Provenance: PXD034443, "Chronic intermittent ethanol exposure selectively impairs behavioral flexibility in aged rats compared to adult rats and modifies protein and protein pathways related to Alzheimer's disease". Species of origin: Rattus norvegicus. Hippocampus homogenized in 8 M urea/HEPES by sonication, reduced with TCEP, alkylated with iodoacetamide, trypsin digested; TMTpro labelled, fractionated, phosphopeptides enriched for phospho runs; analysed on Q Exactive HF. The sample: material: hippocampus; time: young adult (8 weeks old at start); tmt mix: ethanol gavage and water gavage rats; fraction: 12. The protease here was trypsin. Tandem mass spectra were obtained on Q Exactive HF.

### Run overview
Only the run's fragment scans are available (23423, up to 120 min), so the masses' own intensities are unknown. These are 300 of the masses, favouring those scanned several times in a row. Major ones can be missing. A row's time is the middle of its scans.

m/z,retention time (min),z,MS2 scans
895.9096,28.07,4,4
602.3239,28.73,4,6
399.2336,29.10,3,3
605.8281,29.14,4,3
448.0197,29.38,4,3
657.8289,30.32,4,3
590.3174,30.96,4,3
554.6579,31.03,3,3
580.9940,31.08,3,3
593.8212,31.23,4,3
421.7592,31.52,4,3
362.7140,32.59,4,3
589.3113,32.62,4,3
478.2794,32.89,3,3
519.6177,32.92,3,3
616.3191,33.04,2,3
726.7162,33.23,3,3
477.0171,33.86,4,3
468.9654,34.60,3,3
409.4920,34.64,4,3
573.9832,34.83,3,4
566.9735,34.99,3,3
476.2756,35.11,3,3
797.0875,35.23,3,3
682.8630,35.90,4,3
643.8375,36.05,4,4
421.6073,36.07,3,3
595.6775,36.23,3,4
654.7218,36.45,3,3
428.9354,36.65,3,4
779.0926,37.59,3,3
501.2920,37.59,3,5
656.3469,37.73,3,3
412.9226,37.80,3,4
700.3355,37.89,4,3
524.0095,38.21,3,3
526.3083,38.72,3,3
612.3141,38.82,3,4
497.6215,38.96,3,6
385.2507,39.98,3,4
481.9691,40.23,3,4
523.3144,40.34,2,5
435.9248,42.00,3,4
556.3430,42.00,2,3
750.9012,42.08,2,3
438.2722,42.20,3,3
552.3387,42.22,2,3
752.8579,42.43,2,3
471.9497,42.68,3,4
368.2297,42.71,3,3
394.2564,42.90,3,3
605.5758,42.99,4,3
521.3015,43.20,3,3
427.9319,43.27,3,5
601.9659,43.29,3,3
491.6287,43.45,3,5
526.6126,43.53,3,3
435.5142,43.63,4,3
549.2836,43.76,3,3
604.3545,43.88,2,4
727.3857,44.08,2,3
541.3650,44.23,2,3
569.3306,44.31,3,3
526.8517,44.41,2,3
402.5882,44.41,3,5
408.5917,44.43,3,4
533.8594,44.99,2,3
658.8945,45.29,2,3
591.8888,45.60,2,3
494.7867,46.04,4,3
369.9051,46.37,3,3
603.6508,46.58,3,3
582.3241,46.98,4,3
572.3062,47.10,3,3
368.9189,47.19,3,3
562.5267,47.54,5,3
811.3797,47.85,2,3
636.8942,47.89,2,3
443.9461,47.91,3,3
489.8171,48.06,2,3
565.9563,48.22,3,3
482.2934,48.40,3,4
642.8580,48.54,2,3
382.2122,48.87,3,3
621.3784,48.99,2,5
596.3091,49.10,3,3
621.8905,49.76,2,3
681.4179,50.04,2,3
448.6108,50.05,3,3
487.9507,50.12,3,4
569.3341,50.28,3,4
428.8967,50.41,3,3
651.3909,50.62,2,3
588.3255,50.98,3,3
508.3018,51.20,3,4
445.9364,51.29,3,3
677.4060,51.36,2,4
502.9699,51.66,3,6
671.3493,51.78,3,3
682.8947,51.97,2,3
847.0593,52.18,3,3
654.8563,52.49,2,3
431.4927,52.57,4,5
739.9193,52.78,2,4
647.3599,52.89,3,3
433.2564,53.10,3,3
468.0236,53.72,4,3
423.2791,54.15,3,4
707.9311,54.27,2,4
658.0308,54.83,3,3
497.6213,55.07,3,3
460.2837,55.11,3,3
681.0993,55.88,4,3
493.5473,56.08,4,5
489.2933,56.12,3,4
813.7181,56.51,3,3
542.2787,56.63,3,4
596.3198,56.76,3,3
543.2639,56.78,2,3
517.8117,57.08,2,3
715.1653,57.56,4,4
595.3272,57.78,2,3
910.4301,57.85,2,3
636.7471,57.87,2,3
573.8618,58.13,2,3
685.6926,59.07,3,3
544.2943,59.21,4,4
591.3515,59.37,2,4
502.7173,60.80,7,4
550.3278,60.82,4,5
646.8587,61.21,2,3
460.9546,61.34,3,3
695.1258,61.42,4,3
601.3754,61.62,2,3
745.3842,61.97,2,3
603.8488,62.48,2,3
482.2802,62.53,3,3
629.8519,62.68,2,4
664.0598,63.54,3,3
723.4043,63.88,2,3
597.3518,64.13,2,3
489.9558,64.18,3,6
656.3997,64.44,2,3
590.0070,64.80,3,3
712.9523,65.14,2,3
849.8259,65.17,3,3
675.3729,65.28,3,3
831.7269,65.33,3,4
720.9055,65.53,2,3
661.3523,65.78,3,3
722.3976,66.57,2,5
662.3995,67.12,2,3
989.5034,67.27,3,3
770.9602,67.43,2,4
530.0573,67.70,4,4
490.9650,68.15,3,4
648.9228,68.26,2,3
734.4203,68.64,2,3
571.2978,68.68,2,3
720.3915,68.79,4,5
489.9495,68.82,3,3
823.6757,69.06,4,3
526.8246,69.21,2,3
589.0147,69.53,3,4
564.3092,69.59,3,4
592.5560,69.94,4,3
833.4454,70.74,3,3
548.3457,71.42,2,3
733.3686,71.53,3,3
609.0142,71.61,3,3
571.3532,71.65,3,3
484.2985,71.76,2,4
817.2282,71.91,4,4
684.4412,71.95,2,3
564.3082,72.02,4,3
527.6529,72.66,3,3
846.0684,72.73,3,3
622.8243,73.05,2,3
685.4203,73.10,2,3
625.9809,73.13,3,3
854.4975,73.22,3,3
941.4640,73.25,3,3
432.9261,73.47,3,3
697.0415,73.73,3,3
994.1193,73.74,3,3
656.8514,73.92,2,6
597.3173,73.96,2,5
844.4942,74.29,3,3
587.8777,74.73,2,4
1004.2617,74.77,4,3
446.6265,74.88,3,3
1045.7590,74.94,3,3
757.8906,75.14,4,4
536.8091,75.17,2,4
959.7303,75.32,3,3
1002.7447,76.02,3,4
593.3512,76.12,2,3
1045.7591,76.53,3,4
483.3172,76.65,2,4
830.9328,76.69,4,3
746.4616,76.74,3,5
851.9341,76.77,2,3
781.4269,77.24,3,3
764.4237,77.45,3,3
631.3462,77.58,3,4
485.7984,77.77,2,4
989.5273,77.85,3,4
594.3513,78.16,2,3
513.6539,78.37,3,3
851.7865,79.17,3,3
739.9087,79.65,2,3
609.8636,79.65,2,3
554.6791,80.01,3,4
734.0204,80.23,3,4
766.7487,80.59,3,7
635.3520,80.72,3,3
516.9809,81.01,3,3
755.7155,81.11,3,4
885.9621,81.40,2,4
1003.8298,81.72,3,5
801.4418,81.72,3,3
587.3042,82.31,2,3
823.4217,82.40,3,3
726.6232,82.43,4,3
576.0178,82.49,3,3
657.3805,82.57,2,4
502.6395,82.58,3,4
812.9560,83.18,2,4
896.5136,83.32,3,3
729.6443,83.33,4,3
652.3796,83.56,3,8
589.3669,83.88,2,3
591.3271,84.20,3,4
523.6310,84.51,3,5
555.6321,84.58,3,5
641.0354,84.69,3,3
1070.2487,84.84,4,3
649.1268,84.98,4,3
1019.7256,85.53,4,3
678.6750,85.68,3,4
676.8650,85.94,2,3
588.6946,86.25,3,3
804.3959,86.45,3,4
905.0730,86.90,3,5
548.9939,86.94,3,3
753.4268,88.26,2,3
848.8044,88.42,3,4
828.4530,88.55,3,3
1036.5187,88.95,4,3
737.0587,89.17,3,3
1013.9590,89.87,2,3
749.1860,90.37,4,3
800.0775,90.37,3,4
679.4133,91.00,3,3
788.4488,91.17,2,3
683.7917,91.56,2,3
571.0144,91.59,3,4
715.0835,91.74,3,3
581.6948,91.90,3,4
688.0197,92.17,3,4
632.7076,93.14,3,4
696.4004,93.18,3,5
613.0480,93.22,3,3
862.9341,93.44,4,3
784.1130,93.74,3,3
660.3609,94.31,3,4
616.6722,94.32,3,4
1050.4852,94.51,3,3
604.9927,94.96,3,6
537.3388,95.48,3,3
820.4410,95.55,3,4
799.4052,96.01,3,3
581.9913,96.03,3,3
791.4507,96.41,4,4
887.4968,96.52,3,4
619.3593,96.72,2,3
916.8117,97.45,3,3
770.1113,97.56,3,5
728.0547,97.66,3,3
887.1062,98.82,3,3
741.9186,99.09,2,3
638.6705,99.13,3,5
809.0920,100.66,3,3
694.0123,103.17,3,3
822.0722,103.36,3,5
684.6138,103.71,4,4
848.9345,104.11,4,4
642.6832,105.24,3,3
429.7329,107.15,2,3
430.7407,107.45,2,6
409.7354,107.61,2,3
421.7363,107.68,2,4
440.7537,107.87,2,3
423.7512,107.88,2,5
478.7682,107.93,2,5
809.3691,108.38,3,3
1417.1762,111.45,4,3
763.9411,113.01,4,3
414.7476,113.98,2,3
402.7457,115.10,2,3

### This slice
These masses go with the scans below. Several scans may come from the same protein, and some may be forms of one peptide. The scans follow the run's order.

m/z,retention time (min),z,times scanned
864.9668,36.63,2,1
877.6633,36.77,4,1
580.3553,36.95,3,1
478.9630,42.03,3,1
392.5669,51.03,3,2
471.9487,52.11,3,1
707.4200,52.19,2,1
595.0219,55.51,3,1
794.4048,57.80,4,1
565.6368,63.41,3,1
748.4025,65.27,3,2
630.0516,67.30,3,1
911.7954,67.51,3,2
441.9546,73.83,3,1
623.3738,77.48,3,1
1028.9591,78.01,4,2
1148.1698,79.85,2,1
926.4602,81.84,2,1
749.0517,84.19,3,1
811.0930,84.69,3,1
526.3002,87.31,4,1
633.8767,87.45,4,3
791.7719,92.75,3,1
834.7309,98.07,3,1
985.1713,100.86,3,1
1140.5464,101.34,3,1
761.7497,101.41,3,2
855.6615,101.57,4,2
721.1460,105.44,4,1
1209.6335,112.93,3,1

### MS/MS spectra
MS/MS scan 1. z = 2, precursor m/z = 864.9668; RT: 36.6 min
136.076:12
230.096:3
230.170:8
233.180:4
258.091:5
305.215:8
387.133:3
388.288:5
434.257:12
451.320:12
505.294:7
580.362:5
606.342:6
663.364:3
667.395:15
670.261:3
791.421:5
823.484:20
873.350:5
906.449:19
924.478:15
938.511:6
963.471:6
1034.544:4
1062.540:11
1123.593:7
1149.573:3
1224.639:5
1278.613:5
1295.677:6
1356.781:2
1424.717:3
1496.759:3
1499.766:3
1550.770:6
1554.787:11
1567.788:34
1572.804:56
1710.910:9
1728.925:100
Candidates, best first: {"(tmtpro)-EATGQDGVSEK(tmtpro)": "very high, 99%"}
Source protein: Chimaerin (Chn3, A0ABK0KWI1)
What each peak is: 1728.925 = precursor | 823.484 = y5 | 906.449 = b6 | 667.395 = y3 | 451.320 = y1 | 434.257 = b1 | 1062.540 = b8 | 305.215 = tag ion | 505.294 = b2 | 1123.593 = y8 | 1295.677 = y10 | 963.471 = b7 | 938.511 = y6 | 606.342 = b3 | 1278.613 = b10 | 791.421 = b5 | 580.362 = y2 | 1224.639 = y9 | 1034.544 = a8 | 1149.573 = b9 | 663.364 = b4

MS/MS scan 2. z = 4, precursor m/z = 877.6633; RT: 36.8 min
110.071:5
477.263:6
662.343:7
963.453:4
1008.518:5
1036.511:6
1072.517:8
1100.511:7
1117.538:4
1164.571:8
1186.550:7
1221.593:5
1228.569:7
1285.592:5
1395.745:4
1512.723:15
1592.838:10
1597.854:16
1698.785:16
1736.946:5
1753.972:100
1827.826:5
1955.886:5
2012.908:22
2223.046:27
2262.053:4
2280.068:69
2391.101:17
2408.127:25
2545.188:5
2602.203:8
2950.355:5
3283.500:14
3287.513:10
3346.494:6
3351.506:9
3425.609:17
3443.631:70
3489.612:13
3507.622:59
Candidates, best first: {"(tmtpro)-GDQGPM(ox)GHQGPIGQEGEP(ox)GRPGSP(ox)GLP(ox)GM(ox)P(ox)GR": "very low, 10%", "(tmtpro)-GDQGPM(ox)GHQGPIGQEGEP(ox)GRP(ox)GSPGLP(ox)GM(ox)P(ox)GR": "very low, 10%", "(tmtpro)-GDQGPM(ox)GHQGPIGQEGEP(ox)GRP(ox)GSP(ox)GLPGM(ox)P(ox)GR": "very low, 10%", "(tmtpro)-GDQGPM(ox)GHQGPIGQEGEP(ox)GRP(ox)GSP(ox)GLP(ox)GM(ox)PGR": "very low, 10%", "none of these": "low, 60%"}
Source protein: Collagen type IV alpha 2 chain (Col4a2, F1M6Q3), if the peptide is right
What each peak is (best match): 2280.068 = y23 | 3507.622 = precursor | 2223.046 = y22 | 2408.127 = y24 | 2012.908 = y20 | 2391.101 = y24-NH3 | 1698.785 = y17 | 1512.723 = y15 | 1072.517 = a8 | 2602.203 = y26 | 1164.571 = b9-CH4SO | 1228.569 = b9 | 1100.511 = b8 | 1186.550 = y12 | 662.343 = b4 | 1036.511 = b8-CH4SO | 477.263 = b2 | 1827.826 = y18 | 1955.886 = y19 | 1221.593 = b10-CH4SO | 2545.188 = y25 | 1285.592 = b10 | 110.071 = immonium H | 2262.053 = y23-H2O | 963.453 = b7

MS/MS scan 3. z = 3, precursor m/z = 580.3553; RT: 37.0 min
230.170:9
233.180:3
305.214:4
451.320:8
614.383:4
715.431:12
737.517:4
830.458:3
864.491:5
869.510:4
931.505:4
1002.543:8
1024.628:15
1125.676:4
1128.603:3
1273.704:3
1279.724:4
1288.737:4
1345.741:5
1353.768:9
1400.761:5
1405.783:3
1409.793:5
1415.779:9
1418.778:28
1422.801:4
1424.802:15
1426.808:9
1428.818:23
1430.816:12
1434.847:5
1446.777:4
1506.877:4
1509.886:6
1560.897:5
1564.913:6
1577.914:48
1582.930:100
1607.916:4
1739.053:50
Candidates, best first: {"(tmtpro)-K(tmtpro)ATDTYK(tmtpro)": "high, 90%"}
Source protein: F-BAR domain only protein 2 (Fcho2, D3ZYR1)
What each peak is: 1739.053 = precursor | 1024.628 = b4 | 715.431 = y3 | 1002.543 = y6 | 451.320 = y1 | 737.517 = b1 | 931.505 = y5 | 305.214 = tag ion | 1125.676 = b5 | 614.383 = y2 | 1288.737 = b6 | 830.458 = y4

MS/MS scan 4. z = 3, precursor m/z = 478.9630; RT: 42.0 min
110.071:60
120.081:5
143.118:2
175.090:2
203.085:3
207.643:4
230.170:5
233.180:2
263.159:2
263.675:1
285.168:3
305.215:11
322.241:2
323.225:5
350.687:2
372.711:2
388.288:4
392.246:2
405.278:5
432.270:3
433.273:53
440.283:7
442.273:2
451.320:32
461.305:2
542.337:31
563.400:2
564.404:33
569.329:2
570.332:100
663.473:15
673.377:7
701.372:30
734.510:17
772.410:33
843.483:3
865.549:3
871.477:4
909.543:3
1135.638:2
Candidates, best first: {"(tmtpro)-QHMAVLK(tmtpro)": "very high, 99%"}
Source protein: Chimaerin (Chn3, A0ABK0KWI1)
What each peak is: 570.332 = b2 | 110.071 = immonium H | 433.273 = b1 | 772.410 = b4 | 564.404 = y2 | 451.320 = y1 | 542.337 = a2 | 701.372 = b3 | 734.510 = y4 | 663.473 = y3 | 305.215 = tag ion | 673.377 = a3 | 405.278 = a1 | 871.477 = b5 | 203.085 = MA internal | 865.549 = y5 | 843.483 = a5 | 175.090 = MA-CO internal

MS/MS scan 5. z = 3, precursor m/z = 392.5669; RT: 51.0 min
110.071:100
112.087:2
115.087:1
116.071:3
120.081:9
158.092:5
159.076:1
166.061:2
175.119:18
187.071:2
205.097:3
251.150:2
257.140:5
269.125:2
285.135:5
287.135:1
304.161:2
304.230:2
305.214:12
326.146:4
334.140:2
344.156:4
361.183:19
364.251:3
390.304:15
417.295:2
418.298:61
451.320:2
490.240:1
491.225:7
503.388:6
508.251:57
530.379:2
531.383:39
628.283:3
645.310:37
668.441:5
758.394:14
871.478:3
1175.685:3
Candidates, best first: {"(tmtpro)-LIHFGER": "very high, 99%"}
Source protein: Teneurin transmembrane protein 3 (Tenm3, A0ABK0M886)
What each peak is: 110.071 = immonium H | 418.298 = b1 | 508.251 = y4 | 531.383 = b2 | 645.310 = y5 | 361.183 = y3 | 175.119 = y1 | 390.304 = a1 | 758.394 = y6 | 305.214 = tag ion | 120.081 = immonium F | 491.225 = y4-NH3 | 503.388 = a2 | 668.441 = b3 | 285.135 = HF internal | 257.140 = HF-CO internal | 158.092 = y1-NH3 | 344.156 = y3-NH3 | 1175.685 = precursor | 628.283 = y5-NH3 | 205.097 = FG internal | 112.087 = immonium R-NH3 | 187.071 = GE internal | 304.161 = y2 | 334.140 = FGE internal | 251.150 = IH internal | 287.135 = y2-NH3 | 159.076 = GE-CO internal | 490.240 = y4-H2O

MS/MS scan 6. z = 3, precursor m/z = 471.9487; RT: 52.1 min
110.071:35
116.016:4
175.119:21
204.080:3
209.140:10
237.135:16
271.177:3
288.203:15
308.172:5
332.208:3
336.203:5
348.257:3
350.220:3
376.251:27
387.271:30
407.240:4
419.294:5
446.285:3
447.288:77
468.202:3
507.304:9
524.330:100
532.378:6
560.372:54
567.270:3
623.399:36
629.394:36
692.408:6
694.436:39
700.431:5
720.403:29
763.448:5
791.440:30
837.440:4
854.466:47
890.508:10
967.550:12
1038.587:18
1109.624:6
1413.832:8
Candidates, best first: {"(tmtpro)-AALC(cam)AVHVIR": "very high, 99%"}
Source protein: AP-1 complex subunit gamma (Ap1g1, A0A8I5Y697)
What each peak is: 524.330 = y4 | 447.288 = b2 | 560.372 = b3 | 854.466 = y7 | 694.436 = y6 | 623.399 = y5 | 110.071 = immonium H | 387.271 = y3 | 791.440 = b5 | 720.403 = b4 | 376.251 = b1 | 175.119 = y1 | 1038.587 = y9 | 237.135 = VH internal | 288.203 = y2 | 967.550 = y8 | 890.508 = b6 | 209.140 = VH-CO internal | 507.304 = y4-NH3 | 1413.832 = precursor | 532.378 = a3 | 692.408 = a4 | 308.172 = AVH internal | 763.448 = a5 | 419.294 = a2 | 336.203 = VHV internal | 837.440 = y7-NH3 | 407.240 = AVHV internal | 350.220 = HVI internal | 468.202 = C(cam)AVH internal | 271.177 = y2-NH3 | 348.257 = a1

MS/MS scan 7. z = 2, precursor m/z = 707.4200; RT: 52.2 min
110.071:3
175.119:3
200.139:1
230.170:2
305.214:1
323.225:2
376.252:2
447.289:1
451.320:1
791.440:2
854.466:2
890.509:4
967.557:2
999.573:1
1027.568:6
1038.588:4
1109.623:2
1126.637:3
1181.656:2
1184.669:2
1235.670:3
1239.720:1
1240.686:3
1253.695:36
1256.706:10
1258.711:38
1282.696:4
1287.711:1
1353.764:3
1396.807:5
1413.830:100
The same neutral mass as scan 6, at another charge and at about the same time. The peaks in common include that scan's b1, b2, b5, b6, y1, y7, y8 and y9.
Candidates, best first: {"(tmtpro)-AALC(cam)AVHVIR": "high, 90%"}
Source protein: AP-1 complex subunit gamma (Ap1g1, A0A8I5Y697)
What each peak is: 1413.830 = precursor | 1027.568 = b7 | 890.509 = b6 | 1038.588 = y9 | 1126.637 = b8 | 175.119 = y1 | 110.071 = immonium H | 376.252 = b1 | 791.440 = b5 | 854.466 = y7 | 967.557 = y8 | 305.214 = tag ion | 447.289 = b2 | 1239.720 = b9 | 999.573 = a7

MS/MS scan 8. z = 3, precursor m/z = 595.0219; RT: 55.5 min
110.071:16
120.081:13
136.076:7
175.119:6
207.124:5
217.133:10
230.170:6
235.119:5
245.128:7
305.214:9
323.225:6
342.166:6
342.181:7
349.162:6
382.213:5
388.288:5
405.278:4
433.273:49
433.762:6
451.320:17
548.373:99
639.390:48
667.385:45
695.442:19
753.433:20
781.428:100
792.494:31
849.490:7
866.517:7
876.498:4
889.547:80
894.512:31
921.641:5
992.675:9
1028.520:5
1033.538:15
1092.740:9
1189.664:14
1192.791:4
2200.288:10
Candidates, best first: {"(tmtpro)-QPHNLPPFPK(tmtpro)": "very high, 99%"}
Source protein: ARFGEF family member 3 (Arfgef3, A0A8I5ZMK5)
What each peak is: 781.428 = b4 | 548.373 = y2 | 889.547 = y5 | 433.273 = b1 | 639.390 = a3 | 667.385 = b3 | 894.512 = b5 | 792.494 = y4 | 753.433 = a4 | 695.442 = y3 | 451.320 = y1 | 110.071 = immonium H | 120.081 = immonium F | 217.133 = PF-CO internal | 305.214 = tag ion | 866.517 = a5 | 342.181 = PPF internal | 245.128 = PF internal | 349.162 = PHN internal | 207.124 = PH-CO internal | 382.213 = b4-H2O++ | 235.119 = PH internal | 405.278 = a1 | 876.498 = b5-H2O

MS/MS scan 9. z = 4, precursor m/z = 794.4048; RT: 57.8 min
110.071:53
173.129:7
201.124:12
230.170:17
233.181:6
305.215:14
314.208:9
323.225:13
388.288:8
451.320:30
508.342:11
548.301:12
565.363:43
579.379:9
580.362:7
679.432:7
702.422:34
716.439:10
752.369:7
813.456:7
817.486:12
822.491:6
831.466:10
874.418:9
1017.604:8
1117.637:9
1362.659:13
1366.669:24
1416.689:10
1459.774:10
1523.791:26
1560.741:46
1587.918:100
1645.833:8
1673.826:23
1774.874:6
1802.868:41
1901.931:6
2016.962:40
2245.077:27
Candidates, best first: {"(tmtpro)-AGDGRPC(cam)PTAESGIEVDIDVEHGGK(tmtpro)": "very high, 99%"}
Source protein: Isoform 2 of Sequestosome-1 (Sqstm1, O08623-2)
What each peak is: 110.071 = immonium H | 1560.741 = b13 | 565.363 = y3 | 1802.868 = b15 | 2016.962 = b17 | 702.422 = y4 | 451.320 = y1 | 2245.077 = b19 | 1673.826 = b14 | 305.215 = tag ion | 1362.659 = b24++ | 548.301 = b3 | 508.342 = y2 | 1416.689 = b11 | 831.466 = y5 | 1645.833 = a14 | 813.456 = y5-H2O | 752.369 = b12++ | 1774.874 = a15 | 1901.931 = b16

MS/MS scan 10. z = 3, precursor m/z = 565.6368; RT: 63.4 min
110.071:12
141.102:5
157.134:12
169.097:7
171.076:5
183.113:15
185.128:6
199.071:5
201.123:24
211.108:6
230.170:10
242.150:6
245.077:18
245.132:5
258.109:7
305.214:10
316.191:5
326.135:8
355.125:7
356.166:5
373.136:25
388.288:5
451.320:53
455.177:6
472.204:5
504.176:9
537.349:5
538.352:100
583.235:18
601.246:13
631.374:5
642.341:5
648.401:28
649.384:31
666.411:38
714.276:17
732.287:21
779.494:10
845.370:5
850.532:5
Candidates, best first: {"EVDEQMLAIQSK(tmtpro)": "very high, 99%"}
Source protein: Tubulin beta-3 chain (Tubb3, Q4QRB4)
What each peak is: 538.352 = y2 | 451.320 = y1 | 666.411 = y3 | 649.384 = y3-NH3 | 648.401 = y3-H2O | 373.136 = DEQ internal | 201.123 = a2 | 732.287 = b6 | 245.077 = DE internal | 583.235 = b5-H2O | 714.276 = b6-H2O | 601.246 = b5 | 157.134 = LA-CO internal | 305.214 = tag ion | 779.494 = y4 | 504.176 = DEQM internal | 326.135 = b3-H2O | 258.109 = EQ internal | 355.125 = DEQ-H2O internal | 211.108 = b2-H2O | 242.150 = IQ internal | 455.177 = b4-H2O | 185.128 = LA internal | 245.132 = ML internal | 850.532 = y5 | 472.204 = VDEQ internal | 845.370 = b7

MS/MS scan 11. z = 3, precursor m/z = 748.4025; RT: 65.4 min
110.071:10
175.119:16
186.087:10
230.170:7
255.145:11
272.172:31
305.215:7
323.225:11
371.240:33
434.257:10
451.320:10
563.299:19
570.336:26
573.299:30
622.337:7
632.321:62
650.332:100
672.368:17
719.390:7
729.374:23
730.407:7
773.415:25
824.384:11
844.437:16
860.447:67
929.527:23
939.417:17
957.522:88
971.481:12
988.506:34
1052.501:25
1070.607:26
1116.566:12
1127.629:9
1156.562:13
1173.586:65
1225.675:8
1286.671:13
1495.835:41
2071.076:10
Candidates, best first: {"(tmtpro)-EESPPLIGQQSTVSDVPR": "very high, 99%"}
Source protein: Fibronectin (Fn1, P04937)
What each peak is: 650.332 = b3 | 957.522 = b6 | 860.447 = y8 | 1173.586 = y11 | 632.321 = b3-H2O | 988.506 = y9 | 371.240 = y3 | 272.172 = y2 | 573.299 = y5 | 1070.607 = b7 | 773.415 = y7 | 729.374 = b4-H2O | 929.527 = a6 | 563.299 = b2 | 672.368 = y6 | 844.437 = b5 | 175.119 = y1 | 1286.671 = y12 | 1156.562 = y11-NH3 | 1116.566 = y10 | 971.481 = y9-NH3 | 255.145 = y2-NH3 | 434.257 = b1 | 186.087 = GQ internal | 1127.629 = b8 | 305.215 = tag ion | 622.337 = a3

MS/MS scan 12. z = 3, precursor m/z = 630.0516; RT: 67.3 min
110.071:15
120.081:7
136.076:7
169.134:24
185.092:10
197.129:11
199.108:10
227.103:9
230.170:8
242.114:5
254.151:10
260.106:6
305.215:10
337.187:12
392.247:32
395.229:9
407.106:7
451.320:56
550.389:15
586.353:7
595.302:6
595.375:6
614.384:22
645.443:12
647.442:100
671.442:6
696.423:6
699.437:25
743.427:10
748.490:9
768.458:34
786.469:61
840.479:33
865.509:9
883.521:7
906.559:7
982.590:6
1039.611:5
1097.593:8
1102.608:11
Candidates, best first: {"(tmtpro)-SPPLSPVGTTPVK(tmtpro)": "very high, 99%"}
Source protein: Ashwin (Q5RJT0)
What each peak is: 647.442 = y3 | 786.469 = b5 | 451.320 = y1 | 768.458 = b5-H2O | 392.247 = b1 | 699.437 = b4 | 169.134 = PV-CO internal | 550.389 = y2 | 197.129 = PV internal | 199.108 = TP internal | 185.092 = SP internal | 305.215 = tag ion | 254.151 = PVG internal | 748.490 = y4 | 865.509 = b6-H2O | 395.229 = PPLS internal | 883.521 = b6 | 906.559 = y6 | 586.353 = b3 | 982.590 = b7 | 671.442 = a4 | 1039.611 = b8

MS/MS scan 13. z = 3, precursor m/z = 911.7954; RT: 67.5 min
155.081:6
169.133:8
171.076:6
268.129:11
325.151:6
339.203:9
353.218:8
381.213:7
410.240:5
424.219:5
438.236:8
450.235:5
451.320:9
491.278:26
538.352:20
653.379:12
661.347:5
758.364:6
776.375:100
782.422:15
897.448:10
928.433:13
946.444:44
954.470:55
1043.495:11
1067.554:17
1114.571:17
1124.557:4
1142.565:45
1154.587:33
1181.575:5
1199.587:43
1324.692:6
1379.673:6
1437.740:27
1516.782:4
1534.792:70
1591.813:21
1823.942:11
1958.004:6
Candidates, best first: {"(tmtpro)-GEP(ox)GDP(ox)GPVGPP(ox)GLSIGDEDSK(tmtpro)": "moderate, 70%", "none of these": "very low, 30%"}
Source protein: Collagen type IV alpha 2 chain (Col4a2, F1M6Q3), if the peptide is right
What each peak is: 776.375 = b5 | 1534.792 = y12 | 954.470 = y6 | 1142.565 = b9 | 946.444 = b7 | 1199.587 = b10 | 1154.587 = y8 | 1437.740 = y11 | 491.278 = b2 | 1591.813 = y13 | 538.352 = y2 | 1067.554 = y7 | 1114.571 = a9 | 782.422 = y4 | 928.433 = b7-H2O | 653.379 = y3 | 268.129 = P(ox)GP internal | 1043.495 = b8 | 897.448 = y5 | 451.320 = y1 | 381.213 = PP(ox)GL internal | 171.076 = P(ox)G internal | 1324.692 = y10 | 758.364 = b5-H2O | 325.151 = GPP(ox)G internal | 1958.004 = y17 | 155.081 = GP internal | 424.219 = P(ox)GPVG internal | 661.347 = b4 | 1181.575 = b10-H2O | 1124.557 = b9-H2O | 1516.782 = y12-H2O

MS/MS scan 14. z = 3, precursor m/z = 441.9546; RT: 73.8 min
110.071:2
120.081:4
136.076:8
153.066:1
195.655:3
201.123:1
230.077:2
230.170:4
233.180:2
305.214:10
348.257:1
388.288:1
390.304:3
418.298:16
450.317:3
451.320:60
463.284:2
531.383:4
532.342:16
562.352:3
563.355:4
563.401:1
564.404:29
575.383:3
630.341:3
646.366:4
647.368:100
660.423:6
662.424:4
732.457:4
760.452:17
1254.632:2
Candidates, best first: {"(tmtpro)-GGLDIIK(tmtpro)": "high, 85%", "(tmtpro)-GGLDILK(tmtpro)": "very low, 10%"}
Source protein: Glutaredoxin-3 (Glrx3, Q9JLZ1) (or a close relative)
What each peak is (best match): 647.368 = b4 | 451.320 = y1 | 564.404 = y2 | 760.452 = b5 | 532.342 = b3 | 305.214 = tag ion | 732.457 = a5 | 662.424 = precursor++

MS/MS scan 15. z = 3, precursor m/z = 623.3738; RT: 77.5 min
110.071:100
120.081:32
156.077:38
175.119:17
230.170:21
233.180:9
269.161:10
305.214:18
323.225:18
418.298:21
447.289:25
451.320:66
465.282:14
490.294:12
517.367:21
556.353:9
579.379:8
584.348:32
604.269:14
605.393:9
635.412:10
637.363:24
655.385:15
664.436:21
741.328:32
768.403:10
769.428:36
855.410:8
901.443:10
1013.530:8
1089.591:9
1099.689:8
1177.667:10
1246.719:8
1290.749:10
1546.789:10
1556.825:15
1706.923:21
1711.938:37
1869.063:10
Candidates, best first: {"(tmtpro)-AAHANPPTLLLPVIH": "very high, 99%"}
Source protein: Mannosyl-oligosaccharide glucosidase (Mogs, O88941)
What each peak is: 110.071 = immonium H | 156.077 = y1 | 769.428 = b5 | 584.348 = b3 | 447.289 = b2 | 305.214 = tag ion | 655.385 = b4 | 465.282 = y4 | 1290.749 = b10 | 269.161 = y2 | 1177.667 = b9 | 635.412 = PPTLLL internal | 556.353 = a3 | 1099.689 = y10

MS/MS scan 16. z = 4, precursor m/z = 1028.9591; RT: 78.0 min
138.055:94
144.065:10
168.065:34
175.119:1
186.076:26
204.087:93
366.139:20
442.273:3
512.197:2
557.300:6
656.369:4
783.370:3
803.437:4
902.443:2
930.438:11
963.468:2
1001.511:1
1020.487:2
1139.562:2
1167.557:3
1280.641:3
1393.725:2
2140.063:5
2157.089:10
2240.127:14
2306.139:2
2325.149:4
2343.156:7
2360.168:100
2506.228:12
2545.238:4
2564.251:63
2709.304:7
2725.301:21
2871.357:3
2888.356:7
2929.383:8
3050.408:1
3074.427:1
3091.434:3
Candidates, best first: {"(tmtpro)-HDVFC(cam)GFLLC(cam)TNLTR carrying about 1956 Da of N-glycan of unsettled composition": "high, 90%"}
Source protein: ADAM metallopeptidase domain 23 (Adam23, A0A8I6AMQ9)
What each peak is: 2360.168 = Y1 | 138.055 = HexNAc fragment oxonium | 204.087 = HexNAc oxonium | 168.065 = HexNAc-2H2O oxonium | 186.076 = HexNAc-H2O oxonium | 2725.301 = Y3 | 366.139 = HexHexNAc oxonium | 2506.228 = Y1+Fuc | 144.065 = HexNAc fragment oxonium | 2157.089 = Y0 | 2709.304 = Y2+Fuc | 557.300 = b2 | 656.369 = b3 | 803.437 = b4 | 1167.557 = b7 | 1280.641 = b8 | 442.273 = b1 | 1393.725 = b9 | 1020.487 = b6 | 512.197 = HexHexNAcFuc oxonium | 1139.562 = a7 | 963.468 = b5 | 175.119 = y1

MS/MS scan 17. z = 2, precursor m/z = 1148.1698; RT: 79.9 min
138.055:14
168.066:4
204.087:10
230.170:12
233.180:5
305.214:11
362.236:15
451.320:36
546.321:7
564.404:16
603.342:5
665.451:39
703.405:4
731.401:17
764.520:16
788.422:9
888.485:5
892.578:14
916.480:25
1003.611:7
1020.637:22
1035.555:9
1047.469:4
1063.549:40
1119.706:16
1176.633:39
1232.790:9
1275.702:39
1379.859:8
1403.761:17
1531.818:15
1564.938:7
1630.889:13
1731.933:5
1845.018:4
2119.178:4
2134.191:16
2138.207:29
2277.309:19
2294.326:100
Candidates, best first: {"(tmtpro)-GPSGQGQFLVQQVTLK(tmtpro)": "very high, 99%"}
Source protein: Mannosyl-oligosaccharide glucosidase (Mogs, O88941)
What each peak is: 1063.549 = b8 | 1275.702 = b10 | 1176.633 = b9 | 665.451 = y3 | 451.320 = y1 | 916.480 = b7 | 1020.637 = y6 | 731.401 = b5 | 1403.761 = b11 | 764.520 = y4 | 1119.706 = y7 | 564.404 = y2 | 362.236 = b1 | 1531.818 = b12 | 892.578 = y5 | 1630.889 = b13 | 305.214 = tag ion | 1232.790 = y8 | 788.422 = b6 | 1035.555 = a8 | 1379.859 = y9 | 1003.611 = y6-NH3 | 1564.938 = y11 | 546.321 = b3 | 888.485 = a7 | 603.342 = b4 | 1731.933 = b14 | 1845.018 = b15 | 703.405 = a5

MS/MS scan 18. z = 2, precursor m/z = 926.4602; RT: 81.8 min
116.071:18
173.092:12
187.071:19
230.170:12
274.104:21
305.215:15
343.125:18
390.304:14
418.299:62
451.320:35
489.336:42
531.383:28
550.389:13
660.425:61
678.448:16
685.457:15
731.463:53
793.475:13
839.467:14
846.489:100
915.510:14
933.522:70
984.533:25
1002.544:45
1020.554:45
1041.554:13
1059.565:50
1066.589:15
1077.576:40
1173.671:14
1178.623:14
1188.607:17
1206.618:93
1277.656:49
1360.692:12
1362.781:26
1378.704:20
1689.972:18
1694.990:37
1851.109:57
Candidates, best first: {"(tmtpro)-LLEADSSGEATGDSVP": "very high, 99%"}
Source protein: Thiamine-triphosphatase (Thtpa, Q8CGV7)
What each peak is: 846.489 = b5 | 1206.618 = b9 | 933.522 = b6 | 418.299 = b1 | 660.425 = b3 | 731.463 = b4 | 1059.565 = b8-H2O | 1277.656 = b10 | 1020.554 = b7 | 1002.544 = b7-H2O | 1077.576 = b8 | 531.383 = b2 | 274.104 = ADS internal | 1378.704 = b11 | 187.071 = AD internal | 116.071 = y1 | 1188.607 = b9-H2O | 305.215 = tag ion | 915.510 = b6-H2O | 1178.623 = a9 | 390.304 = a1 | 1360.692 = b11-H2O | 173.092 = AT internal

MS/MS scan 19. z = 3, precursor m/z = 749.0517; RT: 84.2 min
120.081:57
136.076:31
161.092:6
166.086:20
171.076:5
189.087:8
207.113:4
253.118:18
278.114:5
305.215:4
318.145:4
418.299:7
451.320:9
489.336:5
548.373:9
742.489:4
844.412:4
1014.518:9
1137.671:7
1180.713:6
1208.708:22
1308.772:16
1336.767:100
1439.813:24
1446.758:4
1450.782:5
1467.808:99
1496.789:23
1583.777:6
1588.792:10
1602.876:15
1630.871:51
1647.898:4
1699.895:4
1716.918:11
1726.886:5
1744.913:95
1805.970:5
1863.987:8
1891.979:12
Candidates, best first: {"(tmtpro)-IAPRPPNSAQMYNFTSF": "very high, 99%"}
Source protein: Oxysterol-binding protein-related protein 1 (Osbpl1a, Q8K4M9)
What each peak is: 1336.767 = b10 | 1467.808 = b11 | 1744.913 = b13 | 120.081 = immonium F | 1630.871 = b12 | 136.076 = immonium Y | 1439.813 = a11 | 1208.708 = b9 | 166.086 = y1 | 253.118 = y2 | 1308.772 = a10 | 1602.876 = a12 | 1891.979 = b14 | 1716.918 = a13 | 1863.987 = a14 | 189.087 = TS internal | 418.299 = b1 | 1137.671 = b8 | 1180.713 = a9 | 161.092 = TS-CO internal | 278.114 = YN internal | 171.076 = TS-H2O internal | 489.336 = b2 | 1450.782 = b11-NH3 | 305.215 = tag ion | 742.489 = b4

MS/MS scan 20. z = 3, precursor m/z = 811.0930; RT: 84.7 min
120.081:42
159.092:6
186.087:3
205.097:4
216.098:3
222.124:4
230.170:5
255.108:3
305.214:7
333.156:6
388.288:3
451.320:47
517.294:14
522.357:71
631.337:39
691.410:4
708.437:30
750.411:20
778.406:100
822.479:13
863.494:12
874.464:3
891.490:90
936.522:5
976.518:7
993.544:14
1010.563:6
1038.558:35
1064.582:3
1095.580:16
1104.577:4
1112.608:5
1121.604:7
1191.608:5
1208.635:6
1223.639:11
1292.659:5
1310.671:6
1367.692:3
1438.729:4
Candidates, best first: {"(tmtpro)-PDNFIFGQSGAGNNWAK(tmtpro)": "very high, 99%"}
Source protein: Tubulin beta-3 chain (Tubb3, Q4QRB4)
What each peak is: 778.406 = b4 | 891.490 = b5 | 522.357 = y2 | 451.320 = y1 | 120.081 = immonium F | 631.337 = b3 | 1038.558 = b6 | 708.437 = y3 | 750.411 = a4 | 1095.580 = b7 | 517.294 = b2 | 993.544 = y6 | 822.479 = y4 | 863.494 = a5 | 1223.639 = b8 | 976.518 = y6-NH3 | 305.214 = tag ion | 1121.604 = y8 | 159.092 = immonium W | 1310.671 = b9 | 1010.563 = a6 | 1208.635 = y9 | 333.156 = FGQ internal | 936.522 = y5 | 1191.608 = y9-NH3 | 1292.659 = b9-H2O | 205.097 = FG internal | 1104.577 = y8-NH3 | 1438.729 = b11 | 691.410 = y3-NH3 | 216.098 = QS internal | 874.464 = b5-NH3 | 1064.582 = y7 | 186.087 = GQ internal | 1367.692 = b10

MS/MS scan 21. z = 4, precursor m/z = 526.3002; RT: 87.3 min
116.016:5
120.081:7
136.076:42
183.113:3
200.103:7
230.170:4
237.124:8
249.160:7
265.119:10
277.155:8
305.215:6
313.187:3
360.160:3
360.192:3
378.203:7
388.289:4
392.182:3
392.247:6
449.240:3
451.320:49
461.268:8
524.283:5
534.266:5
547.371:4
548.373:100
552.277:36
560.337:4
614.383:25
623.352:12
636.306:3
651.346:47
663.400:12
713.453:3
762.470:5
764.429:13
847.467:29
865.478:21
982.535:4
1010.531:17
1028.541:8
Candidates, best first: {"(tmtpro)-SC(cam)VITYLAQVDPK(tmtpro)": "very high, 99%"}
Source protein: StAR-related lipid transfer domain containing 10 (Stard10, Q5BJN1)
What each peak is: 548.373 = y2 | 451.320 = y1 | 651.346 = b3 | 136.076 = immonium Y | 552.277 = b2 | 847.467 = b5-H2O | 865.478 = b5 | 1010.531 = b6-H2O | 764.429 = b4 | 663.400 = y3 | 623.352 = a3 | 265.119 = TY internal | 237.124 = TY-CO internal | 1028.541 = b6 | 277.155 = YL internal | 249.160 = YL-CO internal | 378.203 = ITY internal | 200.103 = AQ internal | 392.247 = b1 | 305.215 = tag ion | 534.266 = b2-H2O | 762.470 = y4 | 524.283 = a2 | 313.187 = LAQ internal | 360.192 = ITY-H2O internal | 449.240 = TYLA internal

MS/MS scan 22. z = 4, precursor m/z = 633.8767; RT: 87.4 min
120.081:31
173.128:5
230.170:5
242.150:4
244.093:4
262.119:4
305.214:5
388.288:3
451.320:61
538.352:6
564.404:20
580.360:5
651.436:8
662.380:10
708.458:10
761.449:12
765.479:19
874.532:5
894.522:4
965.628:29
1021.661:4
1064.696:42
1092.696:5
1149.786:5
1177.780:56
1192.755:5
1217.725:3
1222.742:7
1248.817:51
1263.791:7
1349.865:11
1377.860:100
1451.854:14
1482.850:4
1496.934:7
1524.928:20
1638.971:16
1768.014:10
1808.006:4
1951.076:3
Candidates, best first: {"(tmtpro)-IK(tmtpro)DVLAEFNEGGSLK(tmtpro)": "very high, 99%"}
Source protein: Diacylglycerol kinase gamma (Dgkg, P49620)
What each peak is: 1377.860 = b7 | 451.320 = y1 | 1177.780 = b5 | 1248.817 = b6 | 1064.696 = b4 | 120.081 = immonium F | 965.628 = b3 | 1524.928 = b8 | 564.404 = y2 | 765.479 = y5 | 1638.971 = b9 | 1349.865 = a7 | 1768.014 = b10 | 708.458 = y4 | 651.436 = y3 | 1496.934 = a8 | 1149.786 = a5 | 305.214 = tag ion | 244.093 = NE internal | 262.119 = FN internal | 1808.006 = b11-NH3 | 894.522 = y6 | 1951.076 = b13-H2O

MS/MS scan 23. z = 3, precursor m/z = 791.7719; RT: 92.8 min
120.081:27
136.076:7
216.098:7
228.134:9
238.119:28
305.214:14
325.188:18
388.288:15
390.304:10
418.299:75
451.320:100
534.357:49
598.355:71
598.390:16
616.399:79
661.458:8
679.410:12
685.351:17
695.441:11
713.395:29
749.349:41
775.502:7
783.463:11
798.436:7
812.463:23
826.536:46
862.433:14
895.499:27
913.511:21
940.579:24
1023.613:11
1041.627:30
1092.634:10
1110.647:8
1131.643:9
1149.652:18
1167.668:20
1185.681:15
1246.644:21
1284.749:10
Candidates, best first: {"(tmtpro)-IPTPLNTSGVQVIC(triox)M(ox)K(tmtpro)": "high, 90%"}
Source protein: AP-2 complex subunit mu (Ap2m1, P84092)
What each peak is: 451.320 = y1 | 616.399 = b3 | 418.299 = b1 | 598.355 = y2 | 534.357 = y2-CH4SO | 826.536 = b5 | 749.349 = y3 | 1041.627 = b7 | 940.579 = b6 | 1167.668 = b9-H2O | 325.188 = PLN internal | 685.351 = y3-CH4SO | 598.390 = b3-H2O | 1185.681 = b9 | 862.433 = y4 | 305.214 = tag ion | 1023.613 = b7-H2O | 695.441 = b4-H2O | 390.304 = a1 | 1284.749 = b10 | 228.134 = LN internal | 1110.647 = b8-H2O | 798.436 = y4-CH4SO | 216.098 = NT internal

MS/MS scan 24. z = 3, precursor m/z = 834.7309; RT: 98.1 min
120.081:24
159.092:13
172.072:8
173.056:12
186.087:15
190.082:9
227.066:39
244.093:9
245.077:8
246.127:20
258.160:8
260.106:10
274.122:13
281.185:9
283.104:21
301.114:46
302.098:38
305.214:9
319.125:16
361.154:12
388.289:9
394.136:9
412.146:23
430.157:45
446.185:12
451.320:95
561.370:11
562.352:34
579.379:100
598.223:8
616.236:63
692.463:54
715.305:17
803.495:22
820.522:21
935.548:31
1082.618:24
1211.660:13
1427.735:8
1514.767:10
Candidates, best first: {"(ac)-SDGQWVC(cam)LSSEEFDQLQK(tmtpro)": "very high, 99%"}
Source protein: Diacylglycerol kinase gamma (Dgkg, P49620)
What each peak is: 579.379 = y2 | 451.320 = y1 | 616.236 = b5 | 692.463 = y3 | 301.114 = DGQ internal | 430.157 = b4 | 227.066 = b2-H2O | 302.098 = b3 | 562.352 = y2-NH3 | 935.548 = y5 | 120.081 = immonium F | 1082.618 = y6 | 412.146 = b4-H2O | 803.495 = y4-NH3 | 820.522 = y4 | 246.127 = C(cam)L-CO internal | 715.305 = b6 | 186.087 = GQ internal | 1211.660 = y7 | 159.092 = immonium W | 274.122 = C(cam)L internal | 361.154 = C(cam)LS internal | 173.056 = DG internal | 446.185 = WVC(cam) internal | 561.370 = y2-H2O | 260.106 = VC(cam) internal | 1514.767 = y10 | 244.093 = DQ internal | 305.214 = tag ion | 245.077 = b2 | 598.223 = b5-H2O | 1427.735 = y9

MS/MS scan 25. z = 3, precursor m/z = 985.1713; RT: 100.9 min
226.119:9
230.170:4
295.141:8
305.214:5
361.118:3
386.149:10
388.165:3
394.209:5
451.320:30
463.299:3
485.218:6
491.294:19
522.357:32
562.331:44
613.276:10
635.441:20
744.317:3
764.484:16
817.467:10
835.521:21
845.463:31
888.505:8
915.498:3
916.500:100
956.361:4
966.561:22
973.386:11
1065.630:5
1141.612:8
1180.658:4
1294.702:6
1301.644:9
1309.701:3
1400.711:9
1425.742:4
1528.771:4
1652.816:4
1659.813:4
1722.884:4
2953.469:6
Candidates, best first: {"(tmtpro)-WAPWAPQC(cam)VQMNDVMAELAK(tmtpro)": "very high, 99%"}
Source protein: Glutaredoxin-3 (Glrx3, Q9JLZ1)
What each peak is: 916.500 = b5 | 562.331 = b2 | 522.357 = y2 | 845.463 = b4 | 451.320 = y1 | 966.561 = y6 | 835.521 = y5 | 635.441 = y3 | 491.294 = b1 | 764.484 = y4 | 613.276 = PQC(cam)VQ internal | 386.149 = PQC(cam) internal | 817.467 = a4 | 1301.644 = b8 | 226.119 = PQ internal | 1400.711 = b9 | 1141.612 = b7 | 888.505 = a5 | 485.218 = PQC(cam)V internal | 1294.702 = y9 | 1065.630 = y7 | 305.214 = tag ion | 1180.658 = y8 | 1425.742 = y10 | 1528.771 = b10 | 1659.813 = b11 | 388.165 = QC(cam)V internal | 744.317 = PQC(cam)VQM internal | 361.118 = MND internal | 463.299 = a1

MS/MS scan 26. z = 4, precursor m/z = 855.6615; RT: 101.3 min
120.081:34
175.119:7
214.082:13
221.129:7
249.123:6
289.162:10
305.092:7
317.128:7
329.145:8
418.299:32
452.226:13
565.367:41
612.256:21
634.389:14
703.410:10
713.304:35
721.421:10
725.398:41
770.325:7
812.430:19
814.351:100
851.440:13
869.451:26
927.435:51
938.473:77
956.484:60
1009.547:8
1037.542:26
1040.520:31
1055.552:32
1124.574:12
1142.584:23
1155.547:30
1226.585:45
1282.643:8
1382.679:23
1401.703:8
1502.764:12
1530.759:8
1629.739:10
Candidates, best first: {"(tmtpro)-LFC(cam)SGSVSSATFLESC(cam)GVADLITTC(cam)YGGR": "very high, 99%"}
Source protein: Glycerol-3-phosphate dehydrogenase [NAD(+)], cytoplasmic (Gpd1, O35077)
What each peak is: 814.351 = y7 | 938.473 = b6-H2O | 956.484 = b6 | 927.435 = y8 | 1226.585 = y11 | 565.367 = b2 | 725.398 = b3 | 713.304 = y6 | 120.081 = immonium F | 418.299 = b1 | 1055.552 = b7 | 1040.520 = y9 | 1155.547 = y10 | 869.451 = b5 | 1037.542 = b7-H2O | 1382.679 = y13 | 1142.584 = b8 | 612.256 = y5 | 812.430 = b4 | 851.440 = b5-H2O | 452.226 = y4 | 1124.574 = b8-H2O | 1629.739 = y15 | 289.162 = y3 | 1401.703 = b11 | 1530.759 = b12-H2O | 1282.643 = b10-H2O | 175.119 = y1 | 221.129 = TF-CO internal | 317.128 = C(cam)GV internal | 305.092 = C(cam)SG internal | 249.123 = TF internal

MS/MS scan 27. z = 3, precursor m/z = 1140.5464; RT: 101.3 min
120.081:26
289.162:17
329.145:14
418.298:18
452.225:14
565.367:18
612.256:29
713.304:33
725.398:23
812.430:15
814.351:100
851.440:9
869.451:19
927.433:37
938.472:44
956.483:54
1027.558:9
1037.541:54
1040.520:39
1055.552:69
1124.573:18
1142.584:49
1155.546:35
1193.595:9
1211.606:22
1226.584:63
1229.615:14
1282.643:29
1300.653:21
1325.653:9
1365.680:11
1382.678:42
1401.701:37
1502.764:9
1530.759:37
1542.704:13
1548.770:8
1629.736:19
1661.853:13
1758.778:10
Same neutral mass as scan 26, in a different charge state and at about the same time. Shared peaks include that scan's y6, y7, y8, y9, y10, y11, y13 and y15.
Candidates, best first: {"(tmtpro)-LFC(cam)SGSVSSATFLESC(cam)GVADLITTC(cam)YGGR": "very high, 99%"}
Source protein: Glycerol-3-phosphate dehydrogenase [NAD(+)], cytoplasmic (Gpd1, O35077)
What each peak is: 814.351 = y7 | 1055.552 = b7 | 1226.584 = y11 | 1037.541 = b7-H2O | 956.483 = b6 | 1142.584 = b8 | 938.472 = b6-H2O | 1382.678 = y13 | 1040.520 = y9 | 1401.701 = b11 | 927.433 = y8 | 1530.759 = b12-H2O | 1155.546 = y10 | 713.304 = y6 | 612.256 = y5 | 1282.643 = b10-H2O | 120.081 = immonium F | 725.398 = b3 | 1211.606 = b9-H2O | 1300.653 = b10 | 869.451 = b5 | 1629.736 = y15 | 1124.573 = b8-H2O | 418.298 = b1 | 565.367 = b2 | 289.162 = y3 | 812.430 = b4 | 452.225 = y4 | 1229.615 = b9 | 1661.853 = b13 | 1542.704 = y14 | 1758.778 = y16 | 1325.653 = y12 | 1027.558 = a7 | 851.440 = b5-H2O | 1548.770 = b12

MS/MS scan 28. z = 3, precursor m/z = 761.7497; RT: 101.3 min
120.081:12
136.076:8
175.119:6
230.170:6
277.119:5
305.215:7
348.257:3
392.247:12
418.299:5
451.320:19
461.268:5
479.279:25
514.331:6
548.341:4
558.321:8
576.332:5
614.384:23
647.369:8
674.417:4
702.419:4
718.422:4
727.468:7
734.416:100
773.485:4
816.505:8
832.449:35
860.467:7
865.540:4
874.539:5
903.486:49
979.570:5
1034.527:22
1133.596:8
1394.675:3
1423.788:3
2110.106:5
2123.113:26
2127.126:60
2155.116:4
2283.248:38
Candidates, best first: {"(tmtpro)-QN(deam)VNAAMVFEFLYK(tmtpro)": "high, 85%", "(tmtpro)-Q(deam)NVNAAMVFEFLYK(tmtpro)": "very low, 10%"}
Source protein: AP-2 complex subunit mu (Ap2m1, P84092)
What each peak is (best match): 903.486 = b6 | 2283.248 = precursor | 832.449 = b5 | 614.384 = y2 | 1034.527 = b7 | 451.320 = y1 | 120.081 = immonium F | 1133.596 = b8 | 136.076 = immonium Y | 647.369 = b3 | 727.468 = y3 | 305.215 = tag ion | 874.539 = y4

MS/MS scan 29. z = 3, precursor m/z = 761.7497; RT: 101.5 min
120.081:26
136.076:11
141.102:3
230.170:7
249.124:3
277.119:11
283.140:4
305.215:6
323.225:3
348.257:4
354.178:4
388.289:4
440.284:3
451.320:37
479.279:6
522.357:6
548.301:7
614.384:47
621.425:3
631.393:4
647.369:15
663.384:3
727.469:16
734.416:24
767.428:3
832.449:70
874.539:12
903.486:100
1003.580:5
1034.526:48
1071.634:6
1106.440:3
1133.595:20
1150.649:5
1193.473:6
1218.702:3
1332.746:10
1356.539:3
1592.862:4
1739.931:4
The same precursor as scan 28 and at about the same time. The peaks in common include that scan's b5, b6, b7, b8, y1, y2, y3 and y4.
Candidates, best first: {"(tmtpro)-QN(deam)VNAAMVFEFLYK(tmtpro)": "high, 90%", "(tmtpro)-Q(deam)NVNAAMVFEFLYK(tmtpro)": "very low, 5%"}
Source protein: AP-2 complex subunit mu (Ap2m1, P84092)
What each peak is (best match): 903.486 = b6 | 832.449 = b5 | 1034.526 = b7 | 614.384 = y2 | 451.320 = y1 | 120.081 = immonium F | 1133.595 = b8 | 727.469 = y3 | 647.369 = b3 | 874.539 = y4 | 277.119 = FE internal | 136.076 = immonium Y | 548.301 = b2 | 305.215 = tag ion | 1150.649 = y6 | 1003.580 = y5 | 249.124 = FE-CO internal

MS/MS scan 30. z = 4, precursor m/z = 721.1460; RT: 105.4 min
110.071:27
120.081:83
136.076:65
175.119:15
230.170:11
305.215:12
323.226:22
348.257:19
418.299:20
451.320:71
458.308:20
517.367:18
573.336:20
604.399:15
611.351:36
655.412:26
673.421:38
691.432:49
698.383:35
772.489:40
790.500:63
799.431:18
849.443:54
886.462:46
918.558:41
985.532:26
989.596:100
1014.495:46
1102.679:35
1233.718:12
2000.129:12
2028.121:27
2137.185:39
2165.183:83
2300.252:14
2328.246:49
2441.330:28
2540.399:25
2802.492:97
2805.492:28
Candidates, best first: {"(tmtpro)-LVSSVQAIMASTAGYIVSTSC(cam)K(tmtpro)": "very high, 99%"}
Source protein: TLC domain containing 3B (Tlcd3b, B1WBX0)
What each peak is: 989.596 = b7 | 451.320 = y1 | 136.076 = immonium Y | 790.500 = b5 | 691.432 = b4 | 886.462 = y5 | 918.558 = b6 | 772.489 = b5-H2O | 673.421 = b4-H2O | 611.351 = y2 | 1102.679 = b8 | 698.383 = y3 | 985.532 = y6 | 418.299 = b1 | 799.431 = y4 | 517.367 = b2 | 604.399 = b3 | 305.215 = tag ion | 1233.718 = b9

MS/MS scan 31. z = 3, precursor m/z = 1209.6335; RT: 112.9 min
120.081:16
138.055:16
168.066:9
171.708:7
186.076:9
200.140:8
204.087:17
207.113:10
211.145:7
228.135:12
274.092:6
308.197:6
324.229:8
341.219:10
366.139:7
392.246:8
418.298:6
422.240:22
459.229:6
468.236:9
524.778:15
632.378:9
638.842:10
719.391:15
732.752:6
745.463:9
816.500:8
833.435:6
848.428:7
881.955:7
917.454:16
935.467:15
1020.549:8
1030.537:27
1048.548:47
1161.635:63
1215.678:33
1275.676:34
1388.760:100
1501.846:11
Candidates, best first: {"(tmtpro)-LGEDESLLNLLYDFLDQEPPLNPLLASFF": "high, 90%"}
Source protein: Protein phosphatase 6, regulatory subunit 2 (Ppp6r2, A0A0G2JV49)
What each peak is: 1388.760 = b10 | 1161.635 = b8 | 1048.548 = b7 | 1275.676 = b9 | 1215.678 = y11 | 1030.537 = b7-H2O | 422.240 = PPLN internal | 120.081 = immonium F | 917.454 = b6-H2O | 935.467 = b6 | 719.391 = b4 | 228.135 = LN internal | 1501.846 = b11 | 341.219 = LLN internal | 632.378 = PPLNPL internal | 324.229 = PLL internal | 200.140 = LN-CO internal | 1020.549 = a7 | 848.428 = b5 | 211.145 = PL internal | 308.197 = PPL internal | 418.298 = b1

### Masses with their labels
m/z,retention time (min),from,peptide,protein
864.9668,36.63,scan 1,(tmtpro)-EATGQDGVSEK(tmtpro),Chn3
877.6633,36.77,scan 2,(tmtpro)-GDQGPM(ox)GHQGPIGQEGEP(ox)GRPGSP(ox)GLP(ox)GM(ox)P(ox)GR (only a guess),"Col4a2, if the peptide is right"
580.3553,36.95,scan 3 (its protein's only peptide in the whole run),(tmtpro)-K(tmtpro)ATDTYK(tmtpro),Fcho2 (rests on one peptide)
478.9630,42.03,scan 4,(tmtpro)-QHMAVLK(tmtpro),Chn3
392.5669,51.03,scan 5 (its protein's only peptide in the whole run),(tmtpro)-LIHFGER,Tenm3 (rests on one peptide)
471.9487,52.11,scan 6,(tmtpro)-AALC(cam)AVHVIR,Ap1g1
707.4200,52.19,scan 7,(tmtpro)-AALC(cam)AVHVIR,Ap1g1
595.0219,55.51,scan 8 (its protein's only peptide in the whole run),(tmtpro)-QPHNLPPFPK(tmtpro),Arfgef3 (rests on one peptide)
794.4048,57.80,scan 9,(tmtpro)-AGDGRPC(cam)PTAESGIEVDIDVEHGGK(tmtpro),Sqstm1
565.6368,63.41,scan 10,EVDEQMLAIQSK(tmtpro),Tubb3
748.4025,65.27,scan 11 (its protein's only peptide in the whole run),(tmtpro)-EESPPLIGQQSTVSDVPR,Fn1 (rests on one peptide)
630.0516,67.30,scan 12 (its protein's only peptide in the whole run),(tmtpro)-SPPLSPVGTTPVK(tmtpro),Ashwin (Q5RJT0) (rests on one peptide)
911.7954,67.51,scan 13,(tmtpro)-GEP(ox)GDP(ox)GPVGPP(ox)GLSIGDEDSK(tmtpro) (uncertain),"Col4a2, if the peptide is right"
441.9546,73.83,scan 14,(tmtpro)-GGLDIIK(tmtpro),Glrx3 (or a close relative)
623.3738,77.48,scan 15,(tmtpro)-AAHANPPTLLLPVIH,Mogs
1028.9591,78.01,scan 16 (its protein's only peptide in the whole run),"(tmtpro)-HDVFC(cam)GFLLC(cam)TNLTR, glycosylated (about 1956 Da of glycan, composition uncertain)",Adam23 (rests on one peptide)
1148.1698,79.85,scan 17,(tmtpro)-GPSGQGQFLVQQVTLK(tmtpro),Mogs
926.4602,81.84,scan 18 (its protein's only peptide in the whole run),(tmtpro)-LLEADSSGEATGDSVP,Thtpa (rests on one peptide)
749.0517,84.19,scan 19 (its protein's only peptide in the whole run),(tmtpro)-IAPRPPNSAQMYNFTSF,Osbpl1a (rests on one peptide)
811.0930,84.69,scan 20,(tmtpro)-PDNFIFGQSGAGNNWAK(tmtpro),Tubb3
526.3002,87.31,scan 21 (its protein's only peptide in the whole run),(tmtpro)-SC(cam)VITYLAQVDPK(tmtpro),Stard10 (rests on one peptide)
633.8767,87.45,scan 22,(tmtpro)-IK(tmtpro)DVLAEFNEGGSLK(tmtpro),Dgkg
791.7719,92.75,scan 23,(tmtpro)-IPTPLNTSGVQVIC(triox)M(ox)K(tmtpro),Ap2m1
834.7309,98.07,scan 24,(ac)-SDGQWVC(cam)LSSEEFDQLQK(tmtpro),Dgkg
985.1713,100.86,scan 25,(tmtpro)-WAPWAPQC(cam)VQMNDVMAELAK(tmtpro),Glrx3
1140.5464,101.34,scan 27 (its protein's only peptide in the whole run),(tmtpro)-LFC(cam)SGSVSSATFLESC(cam)GVADLITTC(cam)YGGR,Gpd1 (rests on one peptide)
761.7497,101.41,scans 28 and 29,(tmtpro)-QN(deam)VNAAMVFEFLYK(tmtpro) (site uncertain),Ap2m1
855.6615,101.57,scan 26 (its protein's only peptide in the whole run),(tmtpro)-LFC(cam)SGSVSSATFLESC(cam)GVADLITTC(cam)YGGR,Gpd1 (rests on one peptide)
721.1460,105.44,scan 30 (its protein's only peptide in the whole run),(tmtpro)-LVSSVQAIMASTAGYIVSTSC(cam)K(tmtpro),Tlcd3b (rests on one peptide)
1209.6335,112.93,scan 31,(tmtpro)-LGEDESLLNLLYDFLDQEPPLNPLLASFF,Ppp6r2

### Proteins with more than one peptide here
- Scans 1 and 4: 2 peptides of Chimaerin (Chn3, A0ABK0KWI1). These scans cover residues 176-182 and 189-199 of its 476 residues.
- Scans 10 and 20: 2 peptides of Tubulin beta-3 chain (Tubb3, Q4QRB4). These scans cover residues 87-103 and 325-336 of its 450 residues.
- Scans 14 and 25: 2 peptides of Glutaredoxin-3 (Glrx3, Q9JLZ1). These scans cover residues 41-60 and 213-219 of its 337 residues. 1 of the peptides could also come from a close relative.
- Scans 15 and 17: 2 peptides of Mannosyl-oligosaccharide glucosidase (Mogs, O88941). These scans cover residues 309-324 and 504-518 of its 834 residues.
- Scans 22 and 24: 2 peptides of Diacylglycerol kinase gamma (Dgkg, P49620). These scans cover residues 2-19 and 28-42 of its 788 residues.
- Scans 23, 28 and 29: 2 peptides of AP-2 complex subunit mu (Ap2m1, P84092). These scans cover residues 71-84 and 324-339 of its 435 residues.